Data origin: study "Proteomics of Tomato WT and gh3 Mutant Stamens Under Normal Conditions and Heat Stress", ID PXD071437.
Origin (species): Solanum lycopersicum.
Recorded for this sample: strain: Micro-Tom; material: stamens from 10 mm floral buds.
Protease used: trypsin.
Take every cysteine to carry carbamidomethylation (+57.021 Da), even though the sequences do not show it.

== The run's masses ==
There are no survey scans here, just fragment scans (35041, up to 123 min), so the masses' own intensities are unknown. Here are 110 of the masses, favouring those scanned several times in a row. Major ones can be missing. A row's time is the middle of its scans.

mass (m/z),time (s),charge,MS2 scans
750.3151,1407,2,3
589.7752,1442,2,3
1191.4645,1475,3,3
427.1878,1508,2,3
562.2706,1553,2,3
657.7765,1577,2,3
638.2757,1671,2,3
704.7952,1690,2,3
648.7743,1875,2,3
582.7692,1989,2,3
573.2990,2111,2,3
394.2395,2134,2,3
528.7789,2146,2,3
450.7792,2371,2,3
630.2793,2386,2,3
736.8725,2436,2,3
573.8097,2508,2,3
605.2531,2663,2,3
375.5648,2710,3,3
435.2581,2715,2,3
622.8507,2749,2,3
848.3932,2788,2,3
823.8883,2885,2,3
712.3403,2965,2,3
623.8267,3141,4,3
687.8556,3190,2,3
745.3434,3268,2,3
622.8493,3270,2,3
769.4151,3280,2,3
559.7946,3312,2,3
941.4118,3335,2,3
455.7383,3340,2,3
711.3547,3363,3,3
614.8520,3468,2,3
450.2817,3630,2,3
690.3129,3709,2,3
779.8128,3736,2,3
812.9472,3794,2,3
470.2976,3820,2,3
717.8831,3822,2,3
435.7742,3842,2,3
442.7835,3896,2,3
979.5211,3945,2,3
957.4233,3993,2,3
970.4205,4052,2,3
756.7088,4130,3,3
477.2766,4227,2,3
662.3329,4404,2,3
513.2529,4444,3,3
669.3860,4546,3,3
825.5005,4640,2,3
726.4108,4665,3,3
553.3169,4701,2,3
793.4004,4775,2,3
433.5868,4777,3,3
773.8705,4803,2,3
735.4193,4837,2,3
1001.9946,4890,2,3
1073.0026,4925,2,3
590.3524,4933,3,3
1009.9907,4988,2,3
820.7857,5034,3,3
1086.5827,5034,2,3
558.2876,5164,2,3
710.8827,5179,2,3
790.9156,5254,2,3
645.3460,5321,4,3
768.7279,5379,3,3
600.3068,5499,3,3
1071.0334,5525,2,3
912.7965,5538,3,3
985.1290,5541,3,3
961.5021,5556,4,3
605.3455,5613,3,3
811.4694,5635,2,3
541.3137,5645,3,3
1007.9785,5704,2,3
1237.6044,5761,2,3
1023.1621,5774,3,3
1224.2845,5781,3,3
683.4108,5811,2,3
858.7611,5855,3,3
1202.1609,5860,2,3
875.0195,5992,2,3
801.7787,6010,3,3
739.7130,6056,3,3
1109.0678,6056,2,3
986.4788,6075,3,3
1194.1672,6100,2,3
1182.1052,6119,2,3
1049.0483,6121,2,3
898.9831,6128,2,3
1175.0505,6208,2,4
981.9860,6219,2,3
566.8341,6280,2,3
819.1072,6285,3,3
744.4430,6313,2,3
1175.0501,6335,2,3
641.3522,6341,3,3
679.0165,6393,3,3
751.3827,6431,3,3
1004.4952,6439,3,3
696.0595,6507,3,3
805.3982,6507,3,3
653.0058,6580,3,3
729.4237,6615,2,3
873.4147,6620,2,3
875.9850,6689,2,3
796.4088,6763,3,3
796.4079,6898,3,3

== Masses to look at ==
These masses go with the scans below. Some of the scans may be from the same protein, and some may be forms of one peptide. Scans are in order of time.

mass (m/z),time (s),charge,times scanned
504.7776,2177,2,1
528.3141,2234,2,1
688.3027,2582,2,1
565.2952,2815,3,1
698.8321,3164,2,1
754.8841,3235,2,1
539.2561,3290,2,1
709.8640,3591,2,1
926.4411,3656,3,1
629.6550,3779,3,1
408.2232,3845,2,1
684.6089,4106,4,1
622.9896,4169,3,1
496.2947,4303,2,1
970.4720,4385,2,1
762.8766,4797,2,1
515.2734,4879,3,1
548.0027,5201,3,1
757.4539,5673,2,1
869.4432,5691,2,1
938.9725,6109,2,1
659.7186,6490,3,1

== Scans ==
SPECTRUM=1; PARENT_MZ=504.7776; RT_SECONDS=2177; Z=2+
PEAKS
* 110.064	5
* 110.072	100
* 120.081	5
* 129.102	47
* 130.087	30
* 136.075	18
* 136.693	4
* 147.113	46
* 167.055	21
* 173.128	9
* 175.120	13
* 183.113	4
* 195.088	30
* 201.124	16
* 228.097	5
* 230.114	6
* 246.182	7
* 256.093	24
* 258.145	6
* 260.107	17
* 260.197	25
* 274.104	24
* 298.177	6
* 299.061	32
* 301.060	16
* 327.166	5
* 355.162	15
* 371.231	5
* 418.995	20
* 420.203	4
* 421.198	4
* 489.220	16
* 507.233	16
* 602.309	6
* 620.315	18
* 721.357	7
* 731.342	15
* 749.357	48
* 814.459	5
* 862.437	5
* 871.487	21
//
Best hit: HGGPASLEIK, 0.99
Identified fragments: 147.11 is y1; 260.20 is y2; 814.46 is y8; 871.49 is y9; 195.09 is b2; 420.20 is b5; 507.23 is b6; 620.32 is b7; 749.36 is b8; 862.44 is b9; 129.10 is y1-H2O; 130.09 is y1-NH3; 371.23 is y3-H2O; 489.22 is b6-H2O; 602.31 is b7-H2O; 731.34 is b8-H2O; 173.13 is int(SL-CO); 183.11 is int(SL-H2O); 201.12 is int(SL); 110.07 is imm. H

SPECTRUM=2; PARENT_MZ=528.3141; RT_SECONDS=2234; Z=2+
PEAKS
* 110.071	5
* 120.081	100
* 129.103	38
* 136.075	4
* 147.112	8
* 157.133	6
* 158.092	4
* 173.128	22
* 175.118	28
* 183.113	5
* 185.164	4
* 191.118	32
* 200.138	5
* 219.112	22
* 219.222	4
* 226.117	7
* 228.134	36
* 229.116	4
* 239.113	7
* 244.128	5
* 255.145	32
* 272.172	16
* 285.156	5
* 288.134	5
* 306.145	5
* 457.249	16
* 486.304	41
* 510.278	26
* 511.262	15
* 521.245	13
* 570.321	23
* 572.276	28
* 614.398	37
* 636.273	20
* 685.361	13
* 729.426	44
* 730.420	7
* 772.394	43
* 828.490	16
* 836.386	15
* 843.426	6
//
Best hit: GGLVDKPTIR, 0.95
Identified fragments: 175.12 is y1; 486.30 is y4; 614.40 is y5; 729.43 is y6; 828.49 is y7; 228.13 is b3; 570.32 is b6; 158.09 is y1-NH3; 200.14 is a3

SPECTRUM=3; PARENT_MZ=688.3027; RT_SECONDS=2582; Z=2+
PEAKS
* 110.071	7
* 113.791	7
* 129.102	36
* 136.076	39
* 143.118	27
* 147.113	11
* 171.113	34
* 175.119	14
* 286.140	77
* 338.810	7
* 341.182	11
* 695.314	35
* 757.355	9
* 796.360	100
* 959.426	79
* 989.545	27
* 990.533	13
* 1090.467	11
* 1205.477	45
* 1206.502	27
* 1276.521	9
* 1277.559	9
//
Best hit: VADMYTSMQSSR, 0.99
Identified fragments: 175.12 is y1; 695.31 is y6; 796.36 is y7; 959.43 is y8; 1090.47 is y9; 1276.52 is y11; 171.11 is b2; 286.14 is b3; 143.12 is a2; 136.08 is imm. Y

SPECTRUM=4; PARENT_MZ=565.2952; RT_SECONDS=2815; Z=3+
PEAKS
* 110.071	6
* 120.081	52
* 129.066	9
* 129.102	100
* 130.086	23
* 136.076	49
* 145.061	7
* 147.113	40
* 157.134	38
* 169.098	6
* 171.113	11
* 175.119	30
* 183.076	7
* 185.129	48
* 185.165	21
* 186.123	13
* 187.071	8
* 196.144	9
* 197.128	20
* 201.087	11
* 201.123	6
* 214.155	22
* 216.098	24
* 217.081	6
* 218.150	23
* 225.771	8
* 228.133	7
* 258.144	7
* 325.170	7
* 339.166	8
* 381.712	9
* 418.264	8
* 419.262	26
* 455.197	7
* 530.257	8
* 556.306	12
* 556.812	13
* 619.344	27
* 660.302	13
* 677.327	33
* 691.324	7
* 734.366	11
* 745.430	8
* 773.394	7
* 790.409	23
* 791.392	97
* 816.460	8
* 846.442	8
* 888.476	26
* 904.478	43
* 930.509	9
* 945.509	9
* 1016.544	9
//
Best hit: GKETNFLLGDAESGKK, 0.99
Identified fragments: 147.11 is y1; 419.26 is y4; 619.34 is y6; 734.37 is y7; 791.39 is y8; 904.48 is y9; 186.12 is b2; 530.26 is b5; 677.33 is b6; 339.17 is b6++; 790.41 is b7; 129.10 is y1-H2O; 130.09 is y1-NH3; 169.10 is b2-NH3; 660.30 is b6-NH3; 773.39 is b7-NH3; 145.06 is int(SG); 171.11 is int(LG); 183.08 is int(AE-H2O); 187.07 is int(DA); 201.09 is int(AE); 216.10 is int(TN); 217.08 is int(ES); 258.14 is int(KE); 120.08 is imm. F

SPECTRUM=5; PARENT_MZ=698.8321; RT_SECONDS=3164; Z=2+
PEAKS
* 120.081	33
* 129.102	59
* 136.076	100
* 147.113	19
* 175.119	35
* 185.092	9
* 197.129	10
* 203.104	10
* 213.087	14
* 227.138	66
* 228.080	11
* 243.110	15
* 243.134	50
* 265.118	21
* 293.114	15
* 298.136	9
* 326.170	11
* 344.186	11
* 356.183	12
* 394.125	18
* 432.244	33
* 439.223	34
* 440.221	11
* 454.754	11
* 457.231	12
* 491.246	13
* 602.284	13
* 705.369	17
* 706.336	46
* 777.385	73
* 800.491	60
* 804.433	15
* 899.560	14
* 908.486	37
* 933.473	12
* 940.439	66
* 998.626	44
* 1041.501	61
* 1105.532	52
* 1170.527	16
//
Best hit: (+42.01)-ALETYASQNTEK, 0.99
Identified fragments: 147.11 is y1; 491.25 is y4; 706.34 is y6; 777.39 is y7; 940.44 is y8; 1041.50 is y9; 1170.53 is y10; 227.14 is b2; 356.18 is b3; 457.23 is b4; 129.10 is y1-H2O; 439.22 is b4-H2O; 602.28 is b5-H2O; 243.11 is int(QN); 243.13 is int(LE); 265.12 is int(TY); 136.08 is imm. Y

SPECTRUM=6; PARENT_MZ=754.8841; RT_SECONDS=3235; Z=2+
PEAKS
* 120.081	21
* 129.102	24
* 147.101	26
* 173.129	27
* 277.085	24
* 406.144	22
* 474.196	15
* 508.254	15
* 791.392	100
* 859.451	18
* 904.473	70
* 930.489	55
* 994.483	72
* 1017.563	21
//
Best hit: ETNFLLGDAESGKK, 0.60
Identified fragments: 791.39 is y8; 904.47 is y9; 1017.56 is y10; 129.10 is y1-H2O; 474.20 is b4-H2O; 120.08 is imm. F

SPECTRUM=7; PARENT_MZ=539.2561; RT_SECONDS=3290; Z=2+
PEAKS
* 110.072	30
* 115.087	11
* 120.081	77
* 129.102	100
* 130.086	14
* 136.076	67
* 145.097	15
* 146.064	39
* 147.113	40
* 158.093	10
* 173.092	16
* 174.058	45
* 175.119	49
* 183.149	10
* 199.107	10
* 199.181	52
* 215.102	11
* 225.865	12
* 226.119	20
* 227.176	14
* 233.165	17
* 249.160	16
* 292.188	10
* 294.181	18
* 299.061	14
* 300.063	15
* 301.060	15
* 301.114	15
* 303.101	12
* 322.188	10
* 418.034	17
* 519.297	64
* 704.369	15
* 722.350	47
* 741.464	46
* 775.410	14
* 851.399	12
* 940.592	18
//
Best hit: (+42.01)-MEANAPQFK, 0.99
Identified fragments: 147.11 is y1; 294.18 is y2; 519.30 is y4; 704.37 is y6; 775.41 is y7; 174.06 is b1; 303.10 is b2; 129.10 is y1-H2O; 130.09 is y1-NH3; 146.06 is a1; 120.08 is imm. F

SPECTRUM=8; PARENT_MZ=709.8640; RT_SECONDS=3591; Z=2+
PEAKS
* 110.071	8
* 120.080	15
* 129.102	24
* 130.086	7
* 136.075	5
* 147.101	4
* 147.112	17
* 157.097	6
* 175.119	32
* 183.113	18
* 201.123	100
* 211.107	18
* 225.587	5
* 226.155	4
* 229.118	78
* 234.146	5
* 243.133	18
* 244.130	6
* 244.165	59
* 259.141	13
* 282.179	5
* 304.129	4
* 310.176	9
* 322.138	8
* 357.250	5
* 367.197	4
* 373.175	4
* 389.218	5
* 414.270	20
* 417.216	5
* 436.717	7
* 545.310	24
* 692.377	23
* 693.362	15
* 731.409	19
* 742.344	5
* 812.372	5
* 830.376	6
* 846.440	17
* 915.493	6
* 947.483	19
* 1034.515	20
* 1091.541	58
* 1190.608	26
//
Best hit: EVVGSTDSVMGLPK, 0.99
Identified fragments: 147.11 is y1; 244.17 is y2; 357.25 is y3; 414.27 is y4; 545.31 is y5; 731.41 is y7; 846.44 is y8; 947.48 is y9; 1034.52 is y10; 1091.54 is y11; 1190.61 is y12; 229.12 is b2; 129.10 is y1-H2O; 130.09 is y1-NH3; 226.16 is y2-H2O; 211.11 is b2-H2O; 310.18 is b3-H2O; 367.20 is b4-H2O; 201.12 is a2; 157.10 is int(VG); 244.13 is int(VGS)

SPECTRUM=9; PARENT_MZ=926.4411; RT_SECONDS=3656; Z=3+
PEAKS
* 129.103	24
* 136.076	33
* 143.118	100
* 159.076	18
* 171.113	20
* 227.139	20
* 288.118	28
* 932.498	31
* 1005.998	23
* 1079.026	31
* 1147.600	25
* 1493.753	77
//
Best hit: GITGEYFSDSNISASTSQGTDAELAKK, 0.60
Identified fragments: 932.50 is y9; 1147.60 is y11; 1493.75 is y15; 1079.03 is y21++; 171.11 is b2; 129.10 is y1-H2O; 143.12 is a2; 159.08 is int(TG); 288.12 is int(TGE); 136.08 is imm. Y

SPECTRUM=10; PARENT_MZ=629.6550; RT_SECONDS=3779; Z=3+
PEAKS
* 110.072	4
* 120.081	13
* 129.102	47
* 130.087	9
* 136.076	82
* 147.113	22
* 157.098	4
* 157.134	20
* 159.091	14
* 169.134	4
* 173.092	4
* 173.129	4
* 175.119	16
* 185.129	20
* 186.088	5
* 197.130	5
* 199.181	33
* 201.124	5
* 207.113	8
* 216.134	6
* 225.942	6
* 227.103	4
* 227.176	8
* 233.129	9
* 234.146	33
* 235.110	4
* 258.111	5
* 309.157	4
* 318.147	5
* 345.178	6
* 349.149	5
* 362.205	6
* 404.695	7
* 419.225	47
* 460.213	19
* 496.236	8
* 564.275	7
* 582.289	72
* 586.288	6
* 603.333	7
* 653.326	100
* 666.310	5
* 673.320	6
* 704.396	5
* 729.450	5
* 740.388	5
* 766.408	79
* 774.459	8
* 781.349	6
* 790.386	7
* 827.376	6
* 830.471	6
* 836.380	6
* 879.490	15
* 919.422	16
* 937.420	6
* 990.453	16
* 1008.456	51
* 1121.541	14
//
Best hit: INDKDSYTAILAYGQSK, 0.99
Identified fragments: 147.11 is y1; 234.15 is y2; 362.21 is y3; 419.23 is y4; 582.29 is y5; 653.33 is y6; 766.41 is y7; 879.49 is y8; 586.29 is b5; 673.32 is b6; 836.38 is b7; 937.42 is b8; 1008.46 is b9; 1121.54 is b10; 129.10 is y1-H2O; 130.09 is y1-NH3; 216.13 is y2-H2O; 345.18 is y3-NH3; 173.09 is y3-NH3++; 564.28 is y5-H2O; 919.42 is b8-H2O; 460.21 is b8-H2O++; 990.45 is b9-H2O; 157.13 is int(AI-CO); 185.13 is int(AI); 186.09 is int(GQ); 199.18 is int(IL-CO); 207.11 is int(AY-CO); 227.18 is int(IL); 235.11 is int(AY); 349.15 is int(YGQ); 136.08 is imm. Y

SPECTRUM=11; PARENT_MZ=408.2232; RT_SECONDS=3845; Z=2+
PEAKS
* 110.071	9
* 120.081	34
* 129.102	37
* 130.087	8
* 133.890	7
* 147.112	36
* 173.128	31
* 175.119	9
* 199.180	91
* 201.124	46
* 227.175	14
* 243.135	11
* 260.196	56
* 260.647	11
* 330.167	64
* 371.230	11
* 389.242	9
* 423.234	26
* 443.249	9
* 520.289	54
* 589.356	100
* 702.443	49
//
Best hit: no peptide assigned

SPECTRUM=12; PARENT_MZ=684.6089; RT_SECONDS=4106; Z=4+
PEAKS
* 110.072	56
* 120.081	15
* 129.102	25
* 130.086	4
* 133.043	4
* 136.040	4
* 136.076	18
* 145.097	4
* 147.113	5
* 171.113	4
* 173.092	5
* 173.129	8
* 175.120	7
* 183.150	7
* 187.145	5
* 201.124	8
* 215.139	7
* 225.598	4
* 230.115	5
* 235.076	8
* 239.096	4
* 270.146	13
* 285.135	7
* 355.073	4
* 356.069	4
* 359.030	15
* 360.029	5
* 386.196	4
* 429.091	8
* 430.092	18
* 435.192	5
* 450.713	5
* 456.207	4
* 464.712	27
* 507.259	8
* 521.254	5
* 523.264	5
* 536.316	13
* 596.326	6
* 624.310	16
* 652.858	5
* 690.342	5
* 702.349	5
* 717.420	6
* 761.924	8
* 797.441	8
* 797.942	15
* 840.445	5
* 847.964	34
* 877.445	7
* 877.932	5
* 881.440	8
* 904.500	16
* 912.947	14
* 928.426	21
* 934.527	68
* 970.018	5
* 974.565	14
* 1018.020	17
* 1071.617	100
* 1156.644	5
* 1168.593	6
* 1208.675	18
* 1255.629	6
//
Best hit: HFKEEGAEITANSLHPGSITTNLLR, 0.90
Identified fragments: 175.12 is y1; 717.42 is y6; 974.57 is y9; 1071.62 is y10; 536.32 is y10++; 1208.68 is y11; 761.92 is y14++; 797.44 is y15++; 847.96 is y16++; 904.50 is y17++; 285.14 is b2; 928.43 is b8; 464.71 is b8++; 521.25 is b9++; 881.44 is b16++; 596.33 is y11-NH3++; 145.10 is int(TA-CO); 173.09 is int(TA); 173.13 is int(SL-CO); 187.15 is int(IT-CO); 201.12 is int(SL); 215.14 is int(IT); 110.07 is imm. H; 120.08 is imm. F; 797.94 is y15++ M+1

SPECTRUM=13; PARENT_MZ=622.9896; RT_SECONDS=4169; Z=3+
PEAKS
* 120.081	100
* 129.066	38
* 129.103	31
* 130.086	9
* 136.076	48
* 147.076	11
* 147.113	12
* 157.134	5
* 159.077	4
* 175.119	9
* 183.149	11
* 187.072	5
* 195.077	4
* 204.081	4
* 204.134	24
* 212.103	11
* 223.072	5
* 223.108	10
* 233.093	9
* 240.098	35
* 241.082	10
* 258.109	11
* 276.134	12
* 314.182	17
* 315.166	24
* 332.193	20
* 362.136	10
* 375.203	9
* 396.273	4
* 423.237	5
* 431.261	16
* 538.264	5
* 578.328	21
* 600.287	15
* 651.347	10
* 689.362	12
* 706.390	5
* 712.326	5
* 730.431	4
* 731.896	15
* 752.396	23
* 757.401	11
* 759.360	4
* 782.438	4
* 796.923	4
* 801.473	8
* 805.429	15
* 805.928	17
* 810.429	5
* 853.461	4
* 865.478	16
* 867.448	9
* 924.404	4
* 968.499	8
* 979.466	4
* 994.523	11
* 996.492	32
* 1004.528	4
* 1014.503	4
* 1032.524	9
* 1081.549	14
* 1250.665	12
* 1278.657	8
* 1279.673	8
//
Best hit: EQFGRPIGEFQFVQGK, 0.99
Identified fragments: 147.11 is y1; 204.13 is y2; 332.19 is y3; 431.26 is y4; 578.33 is y5; 706.39 is y6; 853.46 is y7; 731.90 is y13++; 805.43 is y14++; 258.11 is b2; 1014.50 is b9; 129.10 is y1-H2O; 130.09 is y1-NH3; 314.18 is y3-H2O; 315.17 is y3-NH3; 689.36 is y6-NH3; 796.92 is y14-NH3++; 240.10 is b2-H2O; 241.08 is b2-NH3; 600.29 is b5-H2O; 810.43 is b7-H2O; 867.45 is b8-H2O; 996.49 is b9-H2O; 159.08 is int(GE-CO); 187.07 is int(GE); 276.13 is int(QF); 375.20 is int(QFV); 120.08 is imm. F; 805.93 is y14++ M+1

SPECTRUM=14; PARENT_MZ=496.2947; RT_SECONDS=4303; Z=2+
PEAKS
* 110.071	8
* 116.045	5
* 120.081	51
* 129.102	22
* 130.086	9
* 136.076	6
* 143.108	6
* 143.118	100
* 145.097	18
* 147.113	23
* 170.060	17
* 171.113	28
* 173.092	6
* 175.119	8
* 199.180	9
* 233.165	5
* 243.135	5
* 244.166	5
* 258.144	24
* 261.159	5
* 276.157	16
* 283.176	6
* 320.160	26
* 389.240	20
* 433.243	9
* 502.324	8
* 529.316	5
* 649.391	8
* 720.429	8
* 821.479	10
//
Best hit: GITAFIIEK, 0.99
Identified fragments: 147.11 is y1; 276.16 is y2; 389.24 is y3; 502.32 is y4; 649.39 is y5; 720.43 is y6; 821.48 is y7; 171.11 is b2; 129.10 is y1-H2O; 130.09 is y1-NH3; 258.14 is y2-H2O; 143.12 is a2; 244.17 is a3; 145.10 is int(TA-CO); 173.09 is int(TA); 233.17 is int(FI-CO); 243.14 is int(IE); 261.16 is int(FI); 320.16 is int(TAF); 433.24 is int(ITAF); 120.08 is imm. F

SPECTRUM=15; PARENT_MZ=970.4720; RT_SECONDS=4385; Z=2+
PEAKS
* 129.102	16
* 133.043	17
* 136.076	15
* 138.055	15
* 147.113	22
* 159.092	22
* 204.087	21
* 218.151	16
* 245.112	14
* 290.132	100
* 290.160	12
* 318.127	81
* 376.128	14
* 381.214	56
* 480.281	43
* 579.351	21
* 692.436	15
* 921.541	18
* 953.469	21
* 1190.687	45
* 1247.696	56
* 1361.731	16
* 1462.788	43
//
Best hit: MWCTNGPTAQTLVVYAK, 0.99
Identified fragments: 147.11 is y1; 218.15 is y2; 381.21 is y3; 480.28 is y4; 579.35 is y5; 692.44 is y6; 921.54 is y8; 1190.69 is y11; 1247.70 is y12; 1361.73 is y13; 1462.79 is y14; 318.13 is b2; 129.10 is y1-H2O; 290.13 is a2; 376.13 is int(CTN); 133.04 is imm. C(cam); 136.08 is imm. Y; 159.09 is imm. W

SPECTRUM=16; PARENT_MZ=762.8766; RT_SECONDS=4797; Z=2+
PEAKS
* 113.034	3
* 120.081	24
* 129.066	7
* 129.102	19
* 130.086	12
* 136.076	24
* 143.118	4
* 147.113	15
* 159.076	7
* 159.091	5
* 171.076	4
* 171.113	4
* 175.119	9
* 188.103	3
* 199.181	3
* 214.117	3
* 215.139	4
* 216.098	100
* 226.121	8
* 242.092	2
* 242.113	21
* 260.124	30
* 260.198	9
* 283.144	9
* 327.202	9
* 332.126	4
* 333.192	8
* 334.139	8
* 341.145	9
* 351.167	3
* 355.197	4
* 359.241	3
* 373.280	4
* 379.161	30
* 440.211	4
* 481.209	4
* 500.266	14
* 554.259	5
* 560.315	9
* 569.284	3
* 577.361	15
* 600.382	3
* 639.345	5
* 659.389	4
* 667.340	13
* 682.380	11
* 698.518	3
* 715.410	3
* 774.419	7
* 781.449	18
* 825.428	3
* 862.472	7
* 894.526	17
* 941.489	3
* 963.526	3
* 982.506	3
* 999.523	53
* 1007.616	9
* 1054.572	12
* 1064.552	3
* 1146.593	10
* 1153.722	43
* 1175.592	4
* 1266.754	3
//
Best hit: TNYFPQDVNLWK, 0.99
Identified fragments: 147.11 is y1; 333.19 is y2; 560.32 is y4; 659.39 is y5; 774.42 is y6; 999.52 is y8; 500.27 is y8++; 1146.59 is y9; 216.10 is b2; 379.16 is b3; 129.10 is y1-H2O; 130.09 is y1-NH3; 982.51 is y8-NH3; 188.10 is a2; 351.17 is a3; 214.12 is int(VN); 327.20 is int(VNL); 341.15 is int(PQD); 440.21 is int(PQDV); 554.26 is int(PQDVN); 667.34 is int(PQDVNL); 120.08 is imm. F; 136.08 is imm. Y; 159.09 is imm. W
Apparently also in the isolation window: TGTIPDKDILVLIK (2+, m/z 763.46): 159.08 is b2; 260.12 is b3; 260.20 is y2; 373.28 is y3; 698.52 is y6; 941.49 is b9; 1054.57 is b10; 1153.72 is y10

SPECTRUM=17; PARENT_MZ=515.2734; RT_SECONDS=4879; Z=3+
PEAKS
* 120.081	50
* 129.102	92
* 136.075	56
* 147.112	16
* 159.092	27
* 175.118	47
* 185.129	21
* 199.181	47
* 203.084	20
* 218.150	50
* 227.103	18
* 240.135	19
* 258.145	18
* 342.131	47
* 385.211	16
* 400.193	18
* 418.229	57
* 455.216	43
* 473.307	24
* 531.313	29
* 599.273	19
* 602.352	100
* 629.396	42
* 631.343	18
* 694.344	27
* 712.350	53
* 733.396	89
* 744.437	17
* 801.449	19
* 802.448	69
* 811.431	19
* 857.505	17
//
Best hit: EKPEDLVMALAEAK, 0.99
Identified fragments: 147.11 is y1; 218.15 is y2; 418.23 is y4; 531.31 is y5; 602.35 is y6; 733.40 is y7; 258.15 is b2; 599.27 is b5; 712.35 is b6; 811.43 is b7; 129.10 is y1-H2O; 240.14 is b2-H2O; 694.34 is b6-H2O; 185.13 is int(AL); 203.08 is int(MA); 227.10 is int(PE); 342.13 is int(PED); 385.21 is int(ALAE); 455.22 is int(PEDL)

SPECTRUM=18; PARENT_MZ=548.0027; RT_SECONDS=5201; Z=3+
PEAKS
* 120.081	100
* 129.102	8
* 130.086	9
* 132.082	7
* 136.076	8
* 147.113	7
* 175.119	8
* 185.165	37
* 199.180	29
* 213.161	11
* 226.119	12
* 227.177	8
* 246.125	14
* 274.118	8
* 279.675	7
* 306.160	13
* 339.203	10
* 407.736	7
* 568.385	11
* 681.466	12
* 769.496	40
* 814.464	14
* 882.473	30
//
Best hit: KIVVAGIFPQLSLEK, 0.90
Identified fragments: 147.11 is y1; 814.46 is y7; 407.74 is y7++; 568.39 is b6; 681.47 is b7; 129.10 is y1-H2O; 130.09 is y1-NH3; 339.20 is int(PQL); 120.08 is imm. F

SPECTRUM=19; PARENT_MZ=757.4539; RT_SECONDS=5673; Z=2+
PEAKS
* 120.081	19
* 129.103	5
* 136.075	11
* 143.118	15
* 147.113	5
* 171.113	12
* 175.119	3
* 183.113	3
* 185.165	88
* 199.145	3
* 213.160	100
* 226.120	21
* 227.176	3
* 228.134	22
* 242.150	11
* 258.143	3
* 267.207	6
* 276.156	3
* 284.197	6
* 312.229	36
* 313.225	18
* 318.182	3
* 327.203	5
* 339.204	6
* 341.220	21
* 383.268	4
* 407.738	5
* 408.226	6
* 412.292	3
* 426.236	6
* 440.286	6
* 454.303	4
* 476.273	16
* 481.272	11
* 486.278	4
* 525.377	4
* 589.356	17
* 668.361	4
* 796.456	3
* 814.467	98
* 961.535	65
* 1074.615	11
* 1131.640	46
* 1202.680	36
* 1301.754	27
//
Against scan 18, this peptide measures about 128.09 Da lighter. Recurring here: that scan's y1, y7 and y7++. Moved by the same mass: that scan's b6 to 440.29 (b5 here).
Best hit: IVVAGIFPQLSLEK, 0.99
Identified fragments: 147.11 is y1; 276.16 is y2; 476.27 is y4; 589.36 is y5; 814.47 is y7; 407.74 is y7++; 961.54 is y8; 481.27 is y8++; 1074.62 is y9; 1131.64 is y10; 1202.68 is y11; 1301.75 is y12; 213.16 is b2; 312.23 is b3; 383.27 is b4; 440.29 is b5; 129.10 is y1-H2O; 258.14 is y2-H2O; 796.46 is y7-H2O; 185.17 is a2; 412.29 is a5; 143.12 is int(VA-CO); 171.11 is int(VA); 199.15 is int(VV); 226.12 is int(PQ); 228.13 is int(VAG); 242.15 is int(QL); 318.18 is int(GIF); 327.20 is int(VVAG); 339.20 is int(PQL); 341.22 is int(VAGI); 426.24 is int(PQLS); 668.36 is int(PQLSLE); 120.08 is imm. F

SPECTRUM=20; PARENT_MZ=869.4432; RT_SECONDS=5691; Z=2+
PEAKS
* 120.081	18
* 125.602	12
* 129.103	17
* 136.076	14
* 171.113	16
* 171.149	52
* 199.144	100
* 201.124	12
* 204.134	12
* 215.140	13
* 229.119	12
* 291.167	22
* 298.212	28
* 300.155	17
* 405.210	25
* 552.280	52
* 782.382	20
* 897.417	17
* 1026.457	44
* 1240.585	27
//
Best hit: VVVAETLEDMVFNSGK, 0.99
Identified fragments: 204.13 is y2; 291.17 is y3; 405.21 is y4; 552.28 is y5; 782.38 is y7; 897.42 is y8; 1026.46 is y9; 1240.59 is y11; 199.14 is b2; 298.21 is b3; 129.10 is y1-H2O; 171.15 is a2; 171.11 is int(VA); 215.14 is int(TL); 300.16 is int(VAE); 120.08 is imm. F

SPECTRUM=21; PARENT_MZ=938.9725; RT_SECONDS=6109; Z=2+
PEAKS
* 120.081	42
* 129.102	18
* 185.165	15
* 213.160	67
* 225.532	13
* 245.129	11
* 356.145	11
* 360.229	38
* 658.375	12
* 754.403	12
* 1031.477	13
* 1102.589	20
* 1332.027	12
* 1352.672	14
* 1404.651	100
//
Best hit: LVFLPFEESSYATFAR, 0.90
Identified fragments: 1031.48 is y9; 1404.65 is y12; 213.16 is b2; 360.23 is b3; 185.17 is a2; 245.13 is int(PF); 120.08 is imm. F

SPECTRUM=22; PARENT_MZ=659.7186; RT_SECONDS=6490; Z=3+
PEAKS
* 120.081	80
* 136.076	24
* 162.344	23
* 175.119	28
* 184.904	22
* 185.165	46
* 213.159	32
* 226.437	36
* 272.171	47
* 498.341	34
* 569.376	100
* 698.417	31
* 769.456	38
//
Best hit: VLNPTILVAADTAEAIIPR, 0.90
Identified fragments: 175.12 is y1; 272.17 is y2; 498.34 is y4; 569.38 is y5; 698.42 is y6; 769.46 is y7; 213.16 is b2; 185.17 is a2

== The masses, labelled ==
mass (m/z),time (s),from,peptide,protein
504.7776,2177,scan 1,HGGPASLEIK,Thioredoxin domain-containing protein (A0A3Q7GIG7)
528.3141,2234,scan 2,GGLVDKPTIR,Thioredoxin domain-containing protein (A0A3Q7GIG7)
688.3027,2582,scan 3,VADMYTSMQSSR,"Isovaleryl-CoA dehydrogenase, mitochondrial (A0A3Q7JPK6)"
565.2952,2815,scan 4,GKETNFLLGDAESGKK,Thioredoxin domain-containing protein (A0A3Q7GIG7)
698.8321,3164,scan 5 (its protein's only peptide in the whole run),(+42.01)-ALETYASQNTEK,Uncharacterized protein (A0A3Q7JSJ2) (rests on one peptide)
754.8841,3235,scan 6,ETNFLLGDAESGKK (uncertain),"Thioredoxin domain-containing protein (A0A3Q7GIG7), if the peptide is right"
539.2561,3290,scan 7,(+42.01)-MEANAPQFK,Maf-like protein (A0A3Q7GAY2)
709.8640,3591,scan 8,EVVGSTDSVMGLPK,Maf-like protein (A0A3Q7GAY2)
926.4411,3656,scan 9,GITGEYFSDSNISASTSQGTDAELAKK (uncertain),"Short-chain dehydrogenase TIC 32, chloroplastic (A0A3Q7HW68), if the peptide is right"
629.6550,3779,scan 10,INDKDSYTAILAYGQSK,"Short-chain dehydrogenase TIC 32, chloroplastic (A0A3Q7HW68)"
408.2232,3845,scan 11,no label,-
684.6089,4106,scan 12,HFKEEGAEITANSLHPGSITTNLLR,"Short-chain dehydrogenase TIC 32, chloroplastic (A0A3Q7HW68)"
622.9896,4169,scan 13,EQFGRPIGEFQFVQGK,"Isovaleryl-CoA dehydrogenase, mitochondrial (A0A3Q7JPK6)"
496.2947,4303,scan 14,GITAFIIEK,"Isovaleryl-CoA dehydrogenase, mitochondrial (A0A3Q7JPK6)"
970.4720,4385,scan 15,MWCTNGPTAQTLVVYAK,"Isovaleryl-CoA dehydrogenase, mitochondrial (A0A3Q7JPK6)"
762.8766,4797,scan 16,TNYFPQDVNLWK,"Isovaleryl-CoA dehydrogenase, mitochondrial (A0A3Q7JPK6)"
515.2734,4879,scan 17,EKPEDLVMALAEAK,Maf-like protein (A0A3Q7GAY2)
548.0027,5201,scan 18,KIVVAGIFPQLSLEK,Thioredoxin domain-containing protein (A0A3Q7GIG7)
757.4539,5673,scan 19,IVVAGIFPQLSLEK,Thioredoxin domain-containing protein (A0A3Q7GIG7)
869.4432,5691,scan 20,VVVAETLEDMVFNSGK,Thioredoxin domain-containing protein (A0A3Q7GIG7)
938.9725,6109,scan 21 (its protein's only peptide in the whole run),LVFLPFEESSYATFAR,Protein RFT1 homolog (A0A3Q7GM90) (rests on one peptide)
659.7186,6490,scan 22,VLNPTILVAADTAEAIIPR,Maf-like protein (A0A3Q7GAY2)

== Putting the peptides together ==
- Scans 1, 2, 4, 18, 19 and 20: 6 peptides of Thioredoxin domain-containing protein (A0A3Q7GIG7). These scans cover residues 130-139, 152-166, 195-204, 286-301 and 367-382 of its 394 residues. Scan 6 may belong here too.
- Scans 3, 13, 14, 15 and 16: 5 peptides of Isovaleryl-CoA dehydrogenase, mitochondrial (LOC101252846, A0A3Q7JPK6). These scans cover residues 63-74, 186-202, 211-219 and 300-327 of its 412 residues.
- Scans 7, 8, 17 and 22: 4 peptides of Maf-like protein (A0A3Q7GAY2). These scans cover residues 1-9, 45-58, 75-93 and 202-215 of its 226 residues.
- Scans 10 and 12: 2 peptides of Short-chain dehydrogenase TIC 32, chloroplastic (LOC101255321, A0A3Q7HW68). These scans cover residues 186-202 and 215-239 of its 315 residues. Scan 9 may belong here too.